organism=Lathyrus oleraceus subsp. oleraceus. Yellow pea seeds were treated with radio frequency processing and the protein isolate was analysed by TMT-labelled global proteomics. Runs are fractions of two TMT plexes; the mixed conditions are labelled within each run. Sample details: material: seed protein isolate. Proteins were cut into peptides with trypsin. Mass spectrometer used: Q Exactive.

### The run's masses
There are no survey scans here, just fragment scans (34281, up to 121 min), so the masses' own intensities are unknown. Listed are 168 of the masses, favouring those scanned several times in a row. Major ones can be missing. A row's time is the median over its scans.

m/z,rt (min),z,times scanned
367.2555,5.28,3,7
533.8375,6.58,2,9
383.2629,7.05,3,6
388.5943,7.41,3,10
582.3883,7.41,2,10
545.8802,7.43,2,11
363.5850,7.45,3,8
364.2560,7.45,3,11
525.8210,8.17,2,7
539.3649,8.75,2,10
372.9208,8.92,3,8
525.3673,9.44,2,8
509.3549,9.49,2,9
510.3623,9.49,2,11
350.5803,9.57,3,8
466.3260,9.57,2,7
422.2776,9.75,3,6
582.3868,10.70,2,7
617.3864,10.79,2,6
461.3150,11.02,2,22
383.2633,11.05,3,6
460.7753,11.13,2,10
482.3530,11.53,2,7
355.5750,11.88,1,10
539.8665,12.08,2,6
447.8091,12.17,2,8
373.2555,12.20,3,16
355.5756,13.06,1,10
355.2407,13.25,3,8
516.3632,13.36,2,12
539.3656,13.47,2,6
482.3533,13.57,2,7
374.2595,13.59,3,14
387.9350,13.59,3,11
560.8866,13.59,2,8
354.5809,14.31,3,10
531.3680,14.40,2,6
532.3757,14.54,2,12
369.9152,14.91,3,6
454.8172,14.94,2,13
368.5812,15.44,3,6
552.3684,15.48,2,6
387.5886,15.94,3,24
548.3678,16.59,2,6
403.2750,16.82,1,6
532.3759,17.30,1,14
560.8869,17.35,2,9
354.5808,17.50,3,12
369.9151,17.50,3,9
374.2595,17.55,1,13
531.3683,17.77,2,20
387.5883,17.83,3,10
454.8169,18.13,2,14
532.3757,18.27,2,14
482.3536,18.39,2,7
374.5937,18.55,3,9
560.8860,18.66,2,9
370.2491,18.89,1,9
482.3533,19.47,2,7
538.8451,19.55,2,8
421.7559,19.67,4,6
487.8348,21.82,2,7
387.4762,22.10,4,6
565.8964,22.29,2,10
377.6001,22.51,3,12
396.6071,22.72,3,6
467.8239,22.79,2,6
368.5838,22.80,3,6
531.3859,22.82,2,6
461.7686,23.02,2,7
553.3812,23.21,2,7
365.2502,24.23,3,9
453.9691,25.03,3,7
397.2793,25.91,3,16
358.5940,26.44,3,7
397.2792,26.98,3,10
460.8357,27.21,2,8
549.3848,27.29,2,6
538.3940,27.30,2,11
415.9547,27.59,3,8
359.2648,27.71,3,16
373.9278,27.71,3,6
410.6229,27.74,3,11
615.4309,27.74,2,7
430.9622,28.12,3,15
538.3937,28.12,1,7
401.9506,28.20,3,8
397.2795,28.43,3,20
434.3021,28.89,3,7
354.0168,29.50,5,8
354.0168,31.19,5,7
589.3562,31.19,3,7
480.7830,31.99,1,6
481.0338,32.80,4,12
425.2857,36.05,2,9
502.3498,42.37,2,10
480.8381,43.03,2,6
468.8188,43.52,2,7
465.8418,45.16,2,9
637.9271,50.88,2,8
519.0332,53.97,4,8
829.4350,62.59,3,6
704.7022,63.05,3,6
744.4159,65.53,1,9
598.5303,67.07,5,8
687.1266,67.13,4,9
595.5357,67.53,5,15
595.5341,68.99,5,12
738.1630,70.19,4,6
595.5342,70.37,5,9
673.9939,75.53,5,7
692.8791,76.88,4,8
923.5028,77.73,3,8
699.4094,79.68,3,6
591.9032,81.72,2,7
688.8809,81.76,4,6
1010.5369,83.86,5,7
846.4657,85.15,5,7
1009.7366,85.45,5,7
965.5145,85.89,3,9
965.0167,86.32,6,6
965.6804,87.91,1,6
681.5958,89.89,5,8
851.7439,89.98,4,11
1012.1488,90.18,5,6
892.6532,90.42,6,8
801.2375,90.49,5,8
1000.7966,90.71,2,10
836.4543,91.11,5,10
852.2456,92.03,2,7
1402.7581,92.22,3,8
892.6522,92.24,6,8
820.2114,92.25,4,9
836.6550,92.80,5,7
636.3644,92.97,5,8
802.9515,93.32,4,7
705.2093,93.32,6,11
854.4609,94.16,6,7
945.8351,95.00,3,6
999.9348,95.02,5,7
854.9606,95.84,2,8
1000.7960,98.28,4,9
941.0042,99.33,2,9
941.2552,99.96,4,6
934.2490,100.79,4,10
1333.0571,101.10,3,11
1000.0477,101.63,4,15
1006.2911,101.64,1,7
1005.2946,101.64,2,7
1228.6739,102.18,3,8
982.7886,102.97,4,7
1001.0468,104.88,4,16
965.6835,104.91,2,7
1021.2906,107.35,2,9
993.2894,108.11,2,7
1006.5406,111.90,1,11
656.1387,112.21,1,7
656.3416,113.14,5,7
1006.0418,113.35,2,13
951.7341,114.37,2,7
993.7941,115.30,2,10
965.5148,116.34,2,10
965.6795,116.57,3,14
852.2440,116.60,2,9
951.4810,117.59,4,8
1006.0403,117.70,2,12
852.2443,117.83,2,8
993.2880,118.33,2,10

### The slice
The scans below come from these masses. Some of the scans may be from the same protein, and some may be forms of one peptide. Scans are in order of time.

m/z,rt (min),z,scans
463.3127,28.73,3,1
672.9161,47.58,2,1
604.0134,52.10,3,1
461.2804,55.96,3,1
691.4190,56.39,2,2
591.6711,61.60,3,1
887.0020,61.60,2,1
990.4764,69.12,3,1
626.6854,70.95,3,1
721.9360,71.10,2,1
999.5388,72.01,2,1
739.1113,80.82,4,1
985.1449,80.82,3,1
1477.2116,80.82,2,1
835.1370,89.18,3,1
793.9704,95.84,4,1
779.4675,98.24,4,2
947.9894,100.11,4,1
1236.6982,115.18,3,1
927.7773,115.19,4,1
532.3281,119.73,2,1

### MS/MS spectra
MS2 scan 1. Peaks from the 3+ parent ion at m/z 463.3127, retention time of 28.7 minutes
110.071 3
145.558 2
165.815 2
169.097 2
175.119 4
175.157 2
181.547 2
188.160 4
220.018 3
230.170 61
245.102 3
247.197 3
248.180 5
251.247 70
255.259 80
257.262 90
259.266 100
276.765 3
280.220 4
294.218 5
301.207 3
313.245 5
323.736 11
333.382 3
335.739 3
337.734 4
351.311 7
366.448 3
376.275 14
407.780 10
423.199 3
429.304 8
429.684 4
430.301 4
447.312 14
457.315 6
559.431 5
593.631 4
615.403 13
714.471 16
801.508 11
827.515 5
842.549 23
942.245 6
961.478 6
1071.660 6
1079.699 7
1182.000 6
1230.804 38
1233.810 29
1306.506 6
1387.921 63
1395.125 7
Peak labels:
ion	m/z
y1	376.275
y2	447.312
y5	714.471
y6	801.508
b1^2+	294.218
b2^2+	337.734
b4	842.549
y2-18	429.304
a1	559.431
p	1387.921
whole tag	230.170
Possible peptides: {"[TMT6plex]-K[TMT6plex]SPAVAK[TMT6plex]": "80%"}
Protein: Cytochrome P450 (KIW84_056831, A0A9D5AK59), if the peptide is right

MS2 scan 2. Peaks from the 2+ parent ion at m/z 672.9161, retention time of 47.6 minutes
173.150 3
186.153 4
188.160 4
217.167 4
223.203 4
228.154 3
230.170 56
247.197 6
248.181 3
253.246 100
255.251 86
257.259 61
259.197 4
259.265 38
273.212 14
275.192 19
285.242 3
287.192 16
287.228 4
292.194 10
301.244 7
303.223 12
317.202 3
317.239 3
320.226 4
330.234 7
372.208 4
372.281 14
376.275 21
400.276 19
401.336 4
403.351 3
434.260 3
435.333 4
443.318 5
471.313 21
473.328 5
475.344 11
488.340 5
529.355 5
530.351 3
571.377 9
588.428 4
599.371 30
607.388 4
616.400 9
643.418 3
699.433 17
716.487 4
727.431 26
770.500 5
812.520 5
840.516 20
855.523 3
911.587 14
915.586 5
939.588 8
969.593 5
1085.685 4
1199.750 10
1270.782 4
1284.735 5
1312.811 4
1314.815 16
Peak labels:
ion	m/z
y1	376.275
b2	471.313
b3	599.371
b4	727.431
b5	840.516
y6-18	969.593
a1	330.234
a2	443.318
a3	571.377
a4	699.433
a5	812.520
whole tag	230.170
Possible peptides: {"[TMT6plex]-QIQQLEK[TMT6plex]": "60%"}
Protein: DNA 3'-5' helicase (KIW84_015860, A0A9D5BRX8), if the peptide is right

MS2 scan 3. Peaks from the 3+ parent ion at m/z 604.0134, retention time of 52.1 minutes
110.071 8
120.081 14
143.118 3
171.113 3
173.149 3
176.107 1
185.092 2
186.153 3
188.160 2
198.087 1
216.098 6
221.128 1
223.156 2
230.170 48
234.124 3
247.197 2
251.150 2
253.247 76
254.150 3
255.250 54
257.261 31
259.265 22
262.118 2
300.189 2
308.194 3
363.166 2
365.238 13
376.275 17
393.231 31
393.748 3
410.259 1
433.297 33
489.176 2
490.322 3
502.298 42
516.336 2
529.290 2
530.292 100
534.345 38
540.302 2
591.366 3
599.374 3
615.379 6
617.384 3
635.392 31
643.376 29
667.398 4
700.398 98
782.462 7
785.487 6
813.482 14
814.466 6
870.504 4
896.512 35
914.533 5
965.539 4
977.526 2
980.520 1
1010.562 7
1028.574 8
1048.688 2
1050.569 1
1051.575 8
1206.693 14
Peak labels:
ion	m/z
y1	376.275
y2	433.297
y3	534.345
y4	635.392
y5	782.462
y6	896.512
b1	393.231
b2	530.292
b3	643.376
b4	700.398
b5	813.482
b6	914.533
b7	1028.574
y3-18	516.336
y4-18	617.384
y7-17	980.520
b7-18	1010.562
a1	365.238
a2	502.298
a3	615.379
a5	785.487
int LG-28	143.118
int LG	171.113
int TN-18	198.087
int TN	216.098
int HL-28	223.156
int NF-28	234.124
int HL	251.150
int NF	262.118
int TNF	363.166
imm H	110.071
imm F	120.081
whole tag	230.170
Possible peptides: {"[TMT6plex]-YHLGLTNFTTGK[TMT6plex]": "99%"}
Protein: a variant or close relative of small monomeric GTPase (KIW84_030634, A0A9D4XNF1)

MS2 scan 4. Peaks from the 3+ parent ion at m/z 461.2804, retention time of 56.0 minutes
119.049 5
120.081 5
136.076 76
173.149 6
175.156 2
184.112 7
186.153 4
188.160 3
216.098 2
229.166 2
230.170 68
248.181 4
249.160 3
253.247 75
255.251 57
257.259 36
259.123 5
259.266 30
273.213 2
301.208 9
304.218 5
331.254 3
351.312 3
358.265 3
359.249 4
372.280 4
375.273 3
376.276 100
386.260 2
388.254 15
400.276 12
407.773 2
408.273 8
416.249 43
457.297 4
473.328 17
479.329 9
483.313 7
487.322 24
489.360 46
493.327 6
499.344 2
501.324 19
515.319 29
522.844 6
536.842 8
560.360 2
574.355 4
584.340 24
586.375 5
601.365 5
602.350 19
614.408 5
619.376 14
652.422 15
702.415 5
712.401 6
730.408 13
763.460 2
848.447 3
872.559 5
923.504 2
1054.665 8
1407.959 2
Peak labels:
ion	m/z
y1	376.276
y2	489.360
y3	652.422
b1	416.249
b2	515.319
b3	602.350
b4	730.408
y1-18	358.265
y1-17	359.249
y4-17	763.460
b3-18	584.340
b4-18	712.401
a1	388.254
a2	487.322
a3	574.355
a4	702.415
int SQ	216.098
imm Y	136.076
whole tag	230.170
Possible peptides: {"[TMT6plex]-WVSQYIK[TMT6plex]": "99%"}
Protein: small monomeric GTPase (KIW84_030634, A0A9D4XNF1)

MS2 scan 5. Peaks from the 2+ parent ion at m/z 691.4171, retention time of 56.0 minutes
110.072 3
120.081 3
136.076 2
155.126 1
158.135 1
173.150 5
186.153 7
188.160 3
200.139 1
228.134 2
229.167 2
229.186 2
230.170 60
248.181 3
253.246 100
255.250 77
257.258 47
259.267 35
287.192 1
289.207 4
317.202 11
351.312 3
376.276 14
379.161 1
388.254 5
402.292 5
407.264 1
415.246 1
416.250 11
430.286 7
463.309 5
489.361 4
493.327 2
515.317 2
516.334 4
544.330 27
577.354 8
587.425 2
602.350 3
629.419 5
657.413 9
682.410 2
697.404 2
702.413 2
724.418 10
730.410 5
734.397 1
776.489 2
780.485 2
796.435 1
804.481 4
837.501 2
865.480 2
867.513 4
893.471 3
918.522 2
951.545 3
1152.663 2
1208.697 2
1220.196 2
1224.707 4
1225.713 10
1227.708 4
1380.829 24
Peak labels:
ion	m/z
y1	376.276
y2	463.309
y3	577.354
y4	724.418
y5	837.501
y6	951.545
b1	317.202
b2	430.286
b3	544.330
b4	657.413
b5	804.481
b6	918.522
a1	289.207
a2	402.292
a3	516.334
a4	629.419
a5	776.489
p	1380.829
imm F	120.081
whole tag	230.170
Possible peptides: {"[TMT6plex]-SLNIFNSK[TMT6plex] isolated at M+1": "90%"}
Protein: Puromycin-sensitive aminopeptidase (KIW84_070865, A0A9D4ZV57)

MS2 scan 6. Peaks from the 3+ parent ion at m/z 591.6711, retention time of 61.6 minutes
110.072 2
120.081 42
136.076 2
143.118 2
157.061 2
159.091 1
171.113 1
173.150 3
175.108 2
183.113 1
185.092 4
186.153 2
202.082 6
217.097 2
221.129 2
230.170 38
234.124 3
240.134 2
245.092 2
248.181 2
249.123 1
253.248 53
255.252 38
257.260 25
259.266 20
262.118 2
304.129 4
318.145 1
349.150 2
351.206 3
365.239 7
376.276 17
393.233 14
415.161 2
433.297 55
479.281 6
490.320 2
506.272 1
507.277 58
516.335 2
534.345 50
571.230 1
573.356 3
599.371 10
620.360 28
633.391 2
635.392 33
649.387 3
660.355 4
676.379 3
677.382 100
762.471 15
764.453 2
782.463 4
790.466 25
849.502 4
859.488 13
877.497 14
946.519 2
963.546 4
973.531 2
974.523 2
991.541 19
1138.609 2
Peak labels:
ion	m/z
y1	376.276
y2	433.297
y3	534.345
y4	635.392
y5	782.463
b1	393.233
b2	507.277
b3	620.360
b4	677.382
b5	790.466
b6	877.497
b7	991.541
b8	1138.609
y3-18	516.335
y5-18	764.453
b4-17	660.355
b6-18	859.488
b7-18	973.531
b7-17	974.523
a1	365.239
a2	479.281
a4	649.387
a5	762.471
a6	849.502
a7	963.546
int LG-28	143.118
int LG	171.113
int SN	202.082
int FT-28	221.129
int NF-28	234.124
int FT	249.123
int NF	262.118
int SNF	349.150
imm F	120.081
imm Y	136.076
whole tag	230.170
Possible peptides: {"[TMT6plex]-YNLGLSNFTTGK[TMT6plex]": "99%"}
Protein: small monomeric GTPase (KIW84_030634, A0A9D4XNF1)

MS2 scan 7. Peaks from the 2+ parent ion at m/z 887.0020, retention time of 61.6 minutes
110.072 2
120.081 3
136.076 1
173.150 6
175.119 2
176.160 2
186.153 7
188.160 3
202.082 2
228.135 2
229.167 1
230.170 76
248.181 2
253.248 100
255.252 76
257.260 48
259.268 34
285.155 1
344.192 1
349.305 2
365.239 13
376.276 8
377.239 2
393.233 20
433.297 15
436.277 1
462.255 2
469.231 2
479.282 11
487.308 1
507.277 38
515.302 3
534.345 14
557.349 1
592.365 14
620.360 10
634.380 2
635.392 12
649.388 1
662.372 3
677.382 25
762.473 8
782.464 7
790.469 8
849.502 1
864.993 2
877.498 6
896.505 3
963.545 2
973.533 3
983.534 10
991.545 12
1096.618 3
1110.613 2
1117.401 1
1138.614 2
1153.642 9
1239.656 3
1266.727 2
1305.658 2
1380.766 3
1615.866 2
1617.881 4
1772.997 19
The same neutral mass as scan 6, in a different charge state and at about the same time. Recurring here: that scan's b6, b7, b8, y1, y2, y3, y4 and y5.
Peak labels:
ion	m/z
y1	376.276
y2	433.297
y3	534.345
y4	635.392
y5	782.464
y6	896.505
y7	983.534
y8	1096.618
y9	1153.642
y10	1266.727
y11	1380.766
b1	393.233
b2	507.277
b3	620.360
b4	677.382
b5	790.469
b6	877.498
b7	991.545
b8	1138.614
b9	1239.656
b7-18	973.533
a1	365.239
a2	479.282
a3	592.365
a4	649.388
a5	762.473
a6	849.502
a7	963.545
a8	1110.613
p	1772.997
int NLG	285.155
imm F	120.081
imm Y	136.076
whole tag	230.170
Possible peptides: {"[TMT6plex]-YNLGLSNFTTGK[TMT6plex]": "99%"}
Protein: small monomeric GTPase (KIW84_030634, A0A9D4XNF1)

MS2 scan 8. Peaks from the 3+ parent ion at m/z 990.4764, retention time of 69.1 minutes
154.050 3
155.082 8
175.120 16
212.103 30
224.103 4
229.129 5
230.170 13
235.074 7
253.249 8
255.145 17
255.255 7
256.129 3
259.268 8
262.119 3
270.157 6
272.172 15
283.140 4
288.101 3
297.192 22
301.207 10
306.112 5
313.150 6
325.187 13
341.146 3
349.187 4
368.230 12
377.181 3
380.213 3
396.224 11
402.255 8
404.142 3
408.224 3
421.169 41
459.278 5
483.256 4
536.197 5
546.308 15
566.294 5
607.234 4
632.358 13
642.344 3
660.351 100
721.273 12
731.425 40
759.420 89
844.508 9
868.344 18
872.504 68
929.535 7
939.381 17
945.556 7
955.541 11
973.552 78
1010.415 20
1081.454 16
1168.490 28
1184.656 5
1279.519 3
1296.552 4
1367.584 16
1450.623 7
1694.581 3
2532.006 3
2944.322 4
Peak labels:
ion	m/z
y1	175.120
y2	272.172
y3	421.169
y4	536.197
y5	607.234
y6	721.273
y7	868.344
y8	939.381
y9	1010.415
y10	1081.454
y11	1168.490
y12	1296.552
y13	1367.584
b1	301.207
b2	402.255
b3	459.278
b4	546.308
b5	660.351
b6	759.420
b7	872.504
b8	973.552
b11	1184.656
y2-17	255.145
y3-17	404.142
y12-17	1279.519
y14-64	1450.623
b5-18	642.344
b8-18	955.541
a5	632.358
a6	731.425
a7	844.508
a8	945.556
int PG	155.082
int PGG	212.103
int SM[+15.9949]	235.074
int TPG	256.129
int FN	262.119
int ASM[+15.9949]-18	288.101
int ASM[+15.9949]	306.112
int TPGG	313.150
int PGGL	325.187
int PGGLA	396.224
int PGGLAS	483.256
whole tag	230.170
Possible peptides: {"[+229.1629]-ATGSNVITPGGLASM[+15.9949]AQSAAAFNADC[+45.9877]PR": "90%"}
Protein: SMP domain-containing protein (KIW84_065611, A0A9D4WHP1)

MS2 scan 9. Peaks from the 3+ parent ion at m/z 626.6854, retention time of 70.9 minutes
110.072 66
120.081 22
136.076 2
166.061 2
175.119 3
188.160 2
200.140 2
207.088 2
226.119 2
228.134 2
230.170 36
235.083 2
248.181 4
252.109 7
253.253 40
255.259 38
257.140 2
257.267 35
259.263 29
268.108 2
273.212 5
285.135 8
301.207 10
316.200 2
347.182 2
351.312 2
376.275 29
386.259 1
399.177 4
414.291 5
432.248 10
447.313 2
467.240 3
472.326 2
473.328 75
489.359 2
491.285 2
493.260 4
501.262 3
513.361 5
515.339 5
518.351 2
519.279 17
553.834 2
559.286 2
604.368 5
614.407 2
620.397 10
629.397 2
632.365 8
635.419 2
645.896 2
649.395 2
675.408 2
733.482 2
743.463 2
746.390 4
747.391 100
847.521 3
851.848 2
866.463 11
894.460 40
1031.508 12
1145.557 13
Peak labels:
ion	m/z
y1	376.275
y2	473.328
y3	620.397
y4	733.482
y5	847.521
b1	301.207
b2	432.248
b3	519.279
b4	632.365
b5	747.391
b6	894.460
b8	1145.557
a1	273.212
a3	491.285
a4	604.368
a6	866.463
int NL-28	200.140
int NL	228.134
int HN	252.109
int FH-28	257.140
int FH	285.135
int FHN	399.177
imm H	110.072
imm F	120.081
whole tag	230.170
Possible peptides: {"[TMT6plex]-AMSIDFHNLFPK[TMT6plex]": "99%"}
Protein: Pathoproteinsis- protein 10 (KIW84_014349, A0A9D5BMI6)

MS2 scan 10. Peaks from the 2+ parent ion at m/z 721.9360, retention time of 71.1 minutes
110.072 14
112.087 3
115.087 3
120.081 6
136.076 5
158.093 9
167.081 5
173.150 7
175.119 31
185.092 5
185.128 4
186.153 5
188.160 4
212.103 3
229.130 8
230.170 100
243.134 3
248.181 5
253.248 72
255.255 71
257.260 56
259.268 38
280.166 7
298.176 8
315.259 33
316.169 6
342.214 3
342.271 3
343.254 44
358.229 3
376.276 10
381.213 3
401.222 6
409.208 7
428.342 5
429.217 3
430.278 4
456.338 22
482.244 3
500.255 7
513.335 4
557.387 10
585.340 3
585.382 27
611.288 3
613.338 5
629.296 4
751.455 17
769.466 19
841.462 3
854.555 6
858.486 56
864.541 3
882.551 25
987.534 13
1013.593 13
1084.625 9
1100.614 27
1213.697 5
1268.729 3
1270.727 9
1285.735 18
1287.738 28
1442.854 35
Peak labels:
ion	m/z
y1	175.119
y4	430.278
y8	858.486
y9	987.534
y10	1100.614
b1	343.254
b2	456.338
b3	585.382
b5	769.466
b6	882.551
b7	1013.593
b8	1084.625
y1-17	158.093
y2-17	229.130
y3-17	342.214
y8-17	841.462
b5-18	751.455
b6-18	864.541
a1	315.259
a2	428.342
a3	557.387
a6	854.555
p	1442.854
int PSL-18	280.166
int PSL	298.176
int LMA	316.169
int PSLM	429.217
int PSLMA	500.255
int PSLMAL	613.338
imm R-17	112.087
whole tag	230.170
Possible peptides: {"[TMT6plex]-IIEPSLMALAR": "99%"}
Protein: Ubiquitin-like domain-containing protein (KIW84_052300, A0A9D5AEY8)

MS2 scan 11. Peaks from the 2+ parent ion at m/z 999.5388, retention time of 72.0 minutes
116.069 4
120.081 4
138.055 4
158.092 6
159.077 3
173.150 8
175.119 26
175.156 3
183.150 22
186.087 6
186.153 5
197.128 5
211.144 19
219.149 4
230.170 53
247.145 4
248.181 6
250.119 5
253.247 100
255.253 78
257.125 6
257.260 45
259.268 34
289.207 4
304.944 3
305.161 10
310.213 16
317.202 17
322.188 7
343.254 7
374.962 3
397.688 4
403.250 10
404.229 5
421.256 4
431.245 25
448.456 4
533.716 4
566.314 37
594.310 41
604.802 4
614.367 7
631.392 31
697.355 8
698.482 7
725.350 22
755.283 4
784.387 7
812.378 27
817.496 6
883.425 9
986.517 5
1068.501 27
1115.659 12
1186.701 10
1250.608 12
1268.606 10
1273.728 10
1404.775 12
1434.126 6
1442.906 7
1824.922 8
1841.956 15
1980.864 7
Peak labels:
ion	m/z
y1	175.119
y2	322.188
y3	421.256
y5	631.392
y7	817.496
y10	1115.659
y11	1186.701
y12	1273.728
y13	1404.775
b1	317.202
b2	431.245
b3	594.310
b4	725.350
b5	812.378
b6	883.425
b8	1068.501
b10	1268.606
y1-17	158.092
y2-17	305.161
y3-17	404.229
y5-17	614.367
b10-18	1250.608
a1	289.207
a2	403.250
a3	566.314
a4	697.355
a5	784.387
int SA	159.077
int PI-28	183.150
int GQ	186.087
int VP	197.128
int PI	211.144
int VF-28	219.149
int VF	247.145
int AGQ	257.125
int VPI	310.213
imm F	120.081
whole tag	230.170
Possible peptides: {"[TMT6plex]-SNYMSAGQISVPIVFR": "99%"}
Protein: Pyruvate dehydrogenase E1 component subunit beta, mitochondrial (P52904)

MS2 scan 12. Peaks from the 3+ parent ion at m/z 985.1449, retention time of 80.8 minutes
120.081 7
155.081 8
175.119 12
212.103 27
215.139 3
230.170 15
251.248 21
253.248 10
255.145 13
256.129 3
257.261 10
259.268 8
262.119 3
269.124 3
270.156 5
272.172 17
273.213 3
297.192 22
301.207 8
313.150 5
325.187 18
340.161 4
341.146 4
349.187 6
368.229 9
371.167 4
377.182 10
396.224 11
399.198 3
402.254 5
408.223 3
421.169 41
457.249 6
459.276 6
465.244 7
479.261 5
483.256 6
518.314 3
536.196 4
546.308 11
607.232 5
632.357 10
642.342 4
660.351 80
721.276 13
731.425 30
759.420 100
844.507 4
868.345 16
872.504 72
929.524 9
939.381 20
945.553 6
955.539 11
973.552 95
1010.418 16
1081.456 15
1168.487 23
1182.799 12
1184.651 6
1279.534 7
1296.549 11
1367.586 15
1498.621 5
Relative to scan 8, this peptide measures about 15.99 Da lighter. Recurring here: scan 8's y6, y7, y8, y9, y10, y11, y12 and y13.
Peak labels:
ion	m/z
y1	175.119
y2	272.172
y3	421.169
y4	536.196
y5	607.232
y6	721.276
y7	868.345
y8	939.381
y9	1010.418
y10	1081.456
y11	1168.487
y12	1296.549
y13	1367.586
y14	1498.621
b1	301.207
b2	402.254
b3	459.276
b4	546.308
b5	660.351
b6	759.420
b7	872.504
b8	973.552
b11	1184.651
y2-17	255.145
b5-18	642.342
b8-18	955.539
a1	273.213
a4	518.314
a5	632.357
a6	731.425
a7	844.507
a8	945.553
int PG	155.081
int PGG	212.103
int IT	215.139
int TPG	256.129
int FN	262.119
int TPGG	313.150
int PGGL	325.187
int PGGLA	396.224
int PGGLAS	483.256
imm F	120.081
whole tag	230.170
Possible peptides: {"[+229.1629]-ATGSNVITPGGLASMAQSAAAFNADC[+45.9877]PR": "90%"}
Protein: SMP domain-containing protein (KIW84_065611, A0A9D4WHP1)

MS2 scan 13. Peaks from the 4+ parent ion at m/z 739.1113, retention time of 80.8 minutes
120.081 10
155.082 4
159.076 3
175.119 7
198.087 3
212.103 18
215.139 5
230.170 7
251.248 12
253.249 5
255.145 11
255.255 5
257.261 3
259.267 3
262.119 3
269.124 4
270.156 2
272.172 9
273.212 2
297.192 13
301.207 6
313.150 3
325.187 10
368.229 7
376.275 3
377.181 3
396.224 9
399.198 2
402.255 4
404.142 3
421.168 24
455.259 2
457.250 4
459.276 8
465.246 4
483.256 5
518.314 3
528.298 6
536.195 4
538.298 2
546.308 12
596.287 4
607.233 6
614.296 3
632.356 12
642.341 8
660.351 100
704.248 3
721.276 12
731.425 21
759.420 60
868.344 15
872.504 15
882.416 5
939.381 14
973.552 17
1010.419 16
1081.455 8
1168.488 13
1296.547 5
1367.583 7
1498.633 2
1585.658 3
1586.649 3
Same neutral mass as scan 12, in a different charge state and at about the same time. Shared peaks include that scan's y7, y8, y9, y10, y11, y12, y13 and y14.
Peak labels:
ion	m/z
y1	175.119
y2	272.172
y3	421.168
y4	536.195
y5	607.233
y6	721.276
y7	868.344
y8	939.381
y9	1010.419
y10	1081.455
y11	1168.488
y12	1296.547
y13	1367.583
y14	1498.633
y15	1585.658
b1	301.207
b2	402.255
b3	459.276
b4	546.308
b5	660.351
b6	759.420
b7	872.504
b8	973.552
y2-17	255.145
y3-17	404.142
y6-17	704.248
b4-18	528.298
b5-18	642.341
a1	273.212
a4	518.314
a5	632.356
a6	731.425
int PG	155.082
int TG	159.076
int PGG	212.103
int IT	215.139
int FN	262.119
int TPGG	313.150
int PGGL	325.187
int PGGLA	396.224
int PGGLAS	483.256
imm F	120.081
whole tag	230.170
y15 iso1	1586.649
Possible peptides: {"[+229.1629]-ATGSNVITPGGLASMAQSAAAFNADC[+45.9877]PR": "90%"}
Protein: SMP domain-containing protein (KIW84_065611, A0A9D4WHP1)

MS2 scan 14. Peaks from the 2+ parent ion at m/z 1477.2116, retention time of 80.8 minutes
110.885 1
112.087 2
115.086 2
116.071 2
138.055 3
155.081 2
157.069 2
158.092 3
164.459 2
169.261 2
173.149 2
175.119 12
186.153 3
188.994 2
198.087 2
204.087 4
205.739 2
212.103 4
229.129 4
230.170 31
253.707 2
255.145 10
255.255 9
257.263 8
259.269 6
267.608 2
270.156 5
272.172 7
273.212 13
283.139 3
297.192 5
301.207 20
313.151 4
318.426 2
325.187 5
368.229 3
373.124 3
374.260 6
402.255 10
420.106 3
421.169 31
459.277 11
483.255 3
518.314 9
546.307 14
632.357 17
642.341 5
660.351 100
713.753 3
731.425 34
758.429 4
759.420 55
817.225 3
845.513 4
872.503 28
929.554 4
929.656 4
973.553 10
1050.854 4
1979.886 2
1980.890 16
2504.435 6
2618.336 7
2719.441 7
Same neutral mass as scan 12, at another charge and at about the same time. The peaks in common include that scan's b4, b5, b6, b7, b8, y1, y2 and y3.
Peak labels:
ion	m/z
y1	175.119
y2	272.172
y3	421.169
y20	1980.890
b1	301.207
b2	402.255
b3	459.277
b4	546.307
b5	660.351
b6	759.420
b7	872.503
b8	973.553
y1-17	158.092
y2-17	255.145
b5-18	642.341
a1	273.212
a2	374.260
a4	518.314
a5	632.357
a6	731.425
int PG	155.081
int PGG	212.103
int TPGG	313.151
int PGGL	325.187
int PGGLAS	483.255
imm R-17	112.087
whole tag	230.170
Possible peptides: {"[+229.1629]-ATGSNVITPGGLASMAQSAAAFNADC[+45.9877]PR": "90%"}
Protein: SMP domain-containing protein (KIW84_065611, A0A9D4WHP1)

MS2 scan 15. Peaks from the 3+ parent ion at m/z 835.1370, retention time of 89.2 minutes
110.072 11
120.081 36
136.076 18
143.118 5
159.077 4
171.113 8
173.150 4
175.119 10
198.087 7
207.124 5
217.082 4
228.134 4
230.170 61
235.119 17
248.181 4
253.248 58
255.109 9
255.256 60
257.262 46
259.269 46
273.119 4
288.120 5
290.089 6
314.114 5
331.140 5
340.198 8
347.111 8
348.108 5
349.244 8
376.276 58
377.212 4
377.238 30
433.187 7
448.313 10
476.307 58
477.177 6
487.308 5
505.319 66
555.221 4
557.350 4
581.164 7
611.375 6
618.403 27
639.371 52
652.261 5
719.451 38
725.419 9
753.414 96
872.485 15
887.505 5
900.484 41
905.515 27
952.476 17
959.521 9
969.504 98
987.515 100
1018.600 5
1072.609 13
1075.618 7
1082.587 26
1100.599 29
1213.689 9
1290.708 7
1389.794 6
Peak labels:
ion	m/z
y1	376.276
y2	505.319
y3	618.403
y4	719.451
y6	905.515
y7	1018.600
y8	1075.618
y11	1290.708
b1	377.238
b2	476.307
b3	639.371
b4	753.414
b5	900.484
b6	987.515
b7	1100.599
b8	1213.689
y2-18	487.308
y6-18	887.505
b6-18	969.504
b7-18	1082.587
a1	349.244
a2	448.313
a3	611.375
a4	725.419
a5	872.485
a6	959.521
a7	1072.609
int IG-28	143.118
int GT	159.077
int IG	171.113
int DT	217.082
int IGG	228.134
int GGTG	273.119
int ADT	288.120
imm F	120.081
imm Y	136.076
whole tag	230.170
Possible peptides: {"[TMT6plex]-FVYNFSIIGGTGLADTLEK[TMT6plex]": "99%"}
Protein: Pathoproteinsis- protein 10 (KIW84_014349, A0A9D5BMI6)

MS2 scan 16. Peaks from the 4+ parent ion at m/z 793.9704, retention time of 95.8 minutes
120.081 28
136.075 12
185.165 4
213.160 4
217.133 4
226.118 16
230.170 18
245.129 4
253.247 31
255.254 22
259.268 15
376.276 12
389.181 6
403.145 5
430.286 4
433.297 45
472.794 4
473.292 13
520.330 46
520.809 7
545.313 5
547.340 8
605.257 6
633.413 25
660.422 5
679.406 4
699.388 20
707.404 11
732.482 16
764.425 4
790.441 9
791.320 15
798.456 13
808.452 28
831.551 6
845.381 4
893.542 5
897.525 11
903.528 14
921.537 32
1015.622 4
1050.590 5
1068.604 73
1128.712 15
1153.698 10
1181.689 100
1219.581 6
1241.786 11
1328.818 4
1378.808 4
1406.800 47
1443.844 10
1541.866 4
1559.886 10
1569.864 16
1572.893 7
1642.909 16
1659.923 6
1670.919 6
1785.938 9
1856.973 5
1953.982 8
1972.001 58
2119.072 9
Peak labels:
ion	m/z
y1	376.276
y3	547.340
y4	660.422
b4^2+	472.794
b5	1015.622
b6	1128.712
b7	1241.786
b8	1328.818
b9	1443.844
b10	1572.893
b11	1659.923
y2-17	473.292
b11-17	1642.909
b16-18^2+	1068.604
imm F	120.081
whole tag	230.170
Possible peptides: {"[TMT6plex]-K[TMT6plex]ELDALLSDESLANVPFLVLGNK[TMT6plex]": "98%"}
Protein: small monomeric GTPase (KIW84_030634, A0A9D4XNF1)
Likely also present: [TMT6plex]-LSPGDVVIIPAGHPVAISASSNLNLVGFGINAENNQR (5+), giving b2 430.286, b5 699.388, b6 798.456, y7 845.381, b7 897.525, y11 1219.581

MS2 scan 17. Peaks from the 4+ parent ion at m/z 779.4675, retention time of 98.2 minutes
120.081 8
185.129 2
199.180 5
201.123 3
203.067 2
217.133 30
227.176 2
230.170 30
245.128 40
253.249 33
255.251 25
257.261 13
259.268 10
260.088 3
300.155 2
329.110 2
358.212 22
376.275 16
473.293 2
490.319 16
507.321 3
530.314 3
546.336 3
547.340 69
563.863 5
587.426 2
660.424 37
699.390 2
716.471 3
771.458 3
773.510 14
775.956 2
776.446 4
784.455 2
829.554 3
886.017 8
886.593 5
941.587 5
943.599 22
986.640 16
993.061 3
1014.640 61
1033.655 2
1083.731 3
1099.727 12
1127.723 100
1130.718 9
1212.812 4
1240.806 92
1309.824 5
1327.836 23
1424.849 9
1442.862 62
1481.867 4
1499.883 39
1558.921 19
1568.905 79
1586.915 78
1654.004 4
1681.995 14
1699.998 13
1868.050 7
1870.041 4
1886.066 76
Peak labels:
ion	m/z
y1	376.275
y2	490.319
y3	547.340
y4	660.424
y5	773.510
y6	886.593
y7	1033.655
y8	1130.718
b1	587.426
b2	716.471
b3	829.554
b4	943.599
b5	1014.640
b6	1127.723
b7	1240.806
b8	1327.836
b9	1442.862
b10	1499.883
b11	1586.915
b12	1699.998
b13^2+	886.017
b14	1886.066
b15^2+	993.061
y2-17	473.293
y3-17	530.314
b8-18	1309.824
b9-18	1424.849
b10-18	1481.867
b11-18	1568.905
b12-18	1681.995
b14-18	1868.050
a5	986.640
a6	1099.727
a7	1212.812
a11	1558.921
int AL	185.129
int LL-28	199.180
int LS	201.123
int SD	203.067
int PF-28	217.133
int LL	227.176
int PF	245.128
int SDG	260.088
int LAD	300.155
int PFL	358.212
imm F	120.081
whole tag	230.170
Possible peptides: {"[TMT6plex]-K[TMT6plex]ELNALLSDGSLADVPFLILGNK[TMT6plex]": "99%"}
Protein: a variant or close relative of small monomeric GTPase (KIW84_030634, A0A9D4XNF1)

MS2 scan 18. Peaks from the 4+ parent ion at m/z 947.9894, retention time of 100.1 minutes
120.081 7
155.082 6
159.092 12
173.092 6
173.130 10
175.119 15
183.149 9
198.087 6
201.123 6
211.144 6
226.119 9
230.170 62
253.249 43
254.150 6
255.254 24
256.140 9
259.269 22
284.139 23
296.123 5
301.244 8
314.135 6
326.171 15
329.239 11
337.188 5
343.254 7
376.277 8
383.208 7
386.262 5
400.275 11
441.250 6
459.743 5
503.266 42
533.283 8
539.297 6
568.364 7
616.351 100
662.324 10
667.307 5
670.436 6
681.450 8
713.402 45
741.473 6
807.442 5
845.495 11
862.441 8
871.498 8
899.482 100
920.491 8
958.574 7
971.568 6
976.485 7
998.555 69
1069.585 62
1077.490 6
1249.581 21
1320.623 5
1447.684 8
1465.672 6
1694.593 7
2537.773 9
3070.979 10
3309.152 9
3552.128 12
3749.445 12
Peak labels:
ion	m/z
y1	175.119
y4	533.283
y5	662.324
y7	862.441
y8	976.485
y11	1249.581
y12	1320.623
b3	503.266
b4	616.351
b5	713.402
b6	899.482
b7	998.555
b8	1069.585
int AT-18	155.082
int AT	173.092
int SI-28	173.130
int IP-28	183.149
int SI	201.123
int IP	211.144
int PW	284.139
int DIP	326.171
int PWV	383.208
imm W	159.092
whole tag	230.170
Possible peptides: {"[TMT6plex]-ASDIPWVALIGQSVSIATAQSGSAGSENSLETAWR": "90%"}
Protein: dynamin GTPase (KIW84_076234, A0A9D4ZZ61)

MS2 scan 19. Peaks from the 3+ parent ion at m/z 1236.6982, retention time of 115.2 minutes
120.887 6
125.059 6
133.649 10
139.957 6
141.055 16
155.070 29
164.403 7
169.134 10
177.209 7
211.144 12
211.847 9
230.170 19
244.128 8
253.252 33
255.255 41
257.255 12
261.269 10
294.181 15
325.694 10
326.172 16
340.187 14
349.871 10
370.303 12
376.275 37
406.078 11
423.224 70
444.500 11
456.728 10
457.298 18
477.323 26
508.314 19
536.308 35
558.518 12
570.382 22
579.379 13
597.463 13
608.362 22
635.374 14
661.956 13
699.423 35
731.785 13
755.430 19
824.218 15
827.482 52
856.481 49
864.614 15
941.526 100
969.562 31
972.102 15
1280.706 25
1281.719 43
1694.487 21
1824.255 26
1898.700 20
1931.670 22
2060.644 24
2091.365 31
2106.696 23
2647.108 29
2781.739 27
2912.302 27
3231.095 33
Peak labels:
ion	m/z
y1	376.275
y2	477.323
y3	608.362
y4	755.430
y5	856.481
y6	969.562
b2	457.298
b3	570.382
b4	699.423
b5	827.482
b6	941.526
b9	1280.706
int PPV	294.181
int PVE	326.172
int PLE	340.187
int PPVE	423.224
int PPVEI	536.308
int PPVEIV	635.374
whole tag	230.170
Possible peptides: {"[TMT6plex]-LNLEQNPLELPPVEIVNQGVEAILTFMTK[TMT6plex]": "90%"}
Protein: Plant intracellular Ras-group- LRR protein 1 (KIW84_053441, A0A9D4WV31)

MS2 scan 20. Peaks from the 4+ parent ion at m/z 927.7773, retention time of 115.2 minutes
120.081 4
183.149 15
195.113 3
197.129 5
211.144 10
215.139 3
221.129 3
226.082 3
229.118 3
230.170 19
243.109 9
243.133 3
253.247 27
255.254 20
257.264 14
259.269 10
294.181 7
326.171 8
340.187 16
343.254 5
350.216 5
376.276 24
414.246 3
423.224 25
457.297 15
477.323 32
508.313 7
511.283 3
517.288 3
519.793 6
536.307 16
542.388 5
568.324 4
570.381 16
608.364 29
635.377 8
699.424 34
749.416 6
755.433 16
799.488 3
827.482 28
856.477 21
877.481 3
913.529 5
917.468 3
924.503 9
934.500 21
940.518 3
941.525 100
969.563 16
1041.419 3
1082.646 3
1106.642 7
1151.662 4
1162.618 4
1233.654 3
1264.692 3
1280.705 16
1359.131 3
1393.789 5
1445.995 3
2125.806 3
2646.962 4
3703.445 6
Same neutral mass as scan 19, at another charge and at about the same time. Shared peaks include that scan's b6, b9, y1, y2, y3, y4, y5 and y6.
Peak labels:
ion	m/z
y1	376.276
y2	477.323
y3	608.364
y4	755.433
y5	856.477
y6	969.563
y7	1082.646
b1	343.254
b2	457.297
b3	570.381
b4	699.424
b5	827.482
b6	941.525
b8	1151.662
b9	1280.705
b10	1393.789
b6-17	924.503
a3	542.388
a5	799.488
a6	913.529
int PL-28	183.149
int PP	195.113
int PV	197.129
int PL	211.144
int LT	215.139
int VE	229.118
int QN	243.109
int LE	243.133
int PPV	294.181
int PVE	326.171
int PLE	340.187
int PPVE	423.224
int PPVEI	536.307
int PPVEIV	635.377
imm F	120.081
whole tag	230.170
Possible peptides: {"[TMT6plex]-LNLEQNPLELPPVEIVNQGVEAILTFMTK[TMT6plex]": "99%"}
Protein: Plant intracellular Ras-group- LRR protein 1 (KIW84_053441, A0A9D4WV31)

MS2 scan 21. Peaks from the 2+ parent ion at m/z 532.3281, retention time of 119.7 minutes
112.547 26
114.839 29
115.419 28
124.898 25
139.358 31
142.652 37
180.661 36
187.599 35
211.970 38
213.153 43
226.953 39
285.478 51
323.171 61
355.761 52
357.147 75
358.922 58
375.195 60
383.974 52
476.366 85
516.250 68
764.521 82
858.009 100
Peak labels: no ion series assigned
Possible peptides: none found

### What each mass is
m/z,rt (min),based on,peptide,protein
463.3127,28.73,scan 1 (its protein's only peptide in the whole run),[TMT6plex]-K[TMT6plex]SPAVAK[TMT6plex] (uncertain),"Cytochrome P450 (A0A9D5AK59), if the peptide is right (rests on one peptide)"
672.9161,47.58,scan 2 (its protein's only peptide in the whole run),[TMT6plex]-QIQQLEK[TMT6plex] (uncertain),"DNA 3'-5' helicase (A0A9D5BRX8), if the peptide is right (rests on one peptide)"
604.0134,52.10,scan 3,[TMT6plex]-YHLGLTNFTTGK[TMT6plex],a variant or close relative of small monomeric GTPase (A0A9D4XNF1)
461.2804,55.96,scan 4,[TMT6plex]-WVSQYIK[TMT6plex],small monomeric GTPase (A0A9D4XNF1)
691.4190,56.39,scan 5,[TMT6plex]-SLNIFNSK[TMT6plex] isolated at M+1,Puromycin-sensitive aminopeptidase (A0A9D4ZV57)
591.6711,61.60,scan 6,[TMT6plex]-YNLGLSNFTTGK[TMT6plex],small monomeric GTPase (A0A9D4XNF1)
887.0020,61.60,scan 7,[TMT6plex]-YNLGLSNFTTGK[TMT6plex],small monomeric GTPase (A0A9D4XNF1)
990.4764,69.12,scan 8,[+229.1629]-ATGSNVITPGGLASM[+15.9949]AQSAAAFNADC[+45.9877]PR,SMP domain-containing protein (A0A9D4WHP1)
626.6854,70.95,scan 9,[TMT6plex]-AMSIDFHNLFPK[TMT6plex],Pathoproteinsis- protein 10 (A0A9D5BMI6)
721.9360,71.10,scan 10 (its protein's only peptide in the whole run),[TMT6plex]-IIEPSLMALAR,Ubiquitin-like domain-containing protein (A0A9D5AEY8) (rests on one peptide)
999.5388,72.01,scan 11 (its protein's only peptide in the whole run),[TMT6plex]-SNYMSAGQISVPIVFR,"Pyruvate dehydrogenase E1 component subunit beta, mitochondrial (P52904) (rests on one peptide)"
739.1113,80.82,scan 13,[+229.1629]-ATGSNVITPGGLASMAQSAAAFNADC[+45.9877]PR,SMP domain-containing protein (A0A9D4WHP1)
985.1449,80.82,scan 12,[+229.1629]-ATGSNVITPGGLASMAQSAAAFNADC[+45.9877]PR,SMP domain-containing protein (A0A9D4WHP1)
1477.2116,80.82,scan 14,[+229.1629]-ATGSNVITPGGLASMAQSAAAFNADC[+45.9877]PR,SMP domain-containing protein (A0A9D4WHP1)
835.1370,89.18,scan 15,[TMT6plex]-FVYNFSIIGGTGLADTLEK[TMT6plex],Pathoproteinsis- protein 10 (A0A9D5BMI6)
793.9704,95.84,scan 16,[TMT6plex]-K[TMT6plex]ELDALLSDESLANVPFLVLGNK[TMT6plex],small monomeric GTPase (A0A9D4XNF1)
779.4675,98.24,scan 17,[TMT6plex]-K[TMT6plex]ELNALLSDGSLADVPFLILGNK[TMT6plex],a variant or close relative of small monomeric GTPase (A0A9D4XNF1)
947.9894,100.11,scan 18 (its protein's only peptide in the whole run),[TMT6plex]-ASDIPWVALIGQSVSIATAQSGSAGSENSLETAWR,dynamin GTPase (A0A9D4ZZ61) (rests on one peptide)
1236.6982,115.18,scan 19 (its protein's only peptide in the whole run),[TMT6plex]-LNLEQNPLELPPVEIVNQGVEAILTFMTK[TMT6plex],Plant intracellular Ras-group- LRR protein 1 (A0A9D4WV31) (rests on one peptide)
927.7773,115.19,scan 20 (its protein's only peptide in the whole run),[TMT6plex]-LNLEQNPLELPPVEIVNQGVEAILTFMTK[TMT6plex],Plant intracellular Ras-group- LRR protein 1 (A0A9D4WV31) (rests on one peptide)
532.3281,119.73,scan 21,unknown,-

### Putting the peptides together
- Scans 3, 4, 6, 7, 16 and 17: 5 peptides of small monomeric GTPase (KIW84_030634, A0A9D4XNF1) or of its close relatives.
- Scans 9 and 15: 2 peptides of Pathoproteinsis- protein 10 (KIW84_014349, A0A9D5BMI6). These scans cover residues 22-33 and 79-97 of its 157 residues.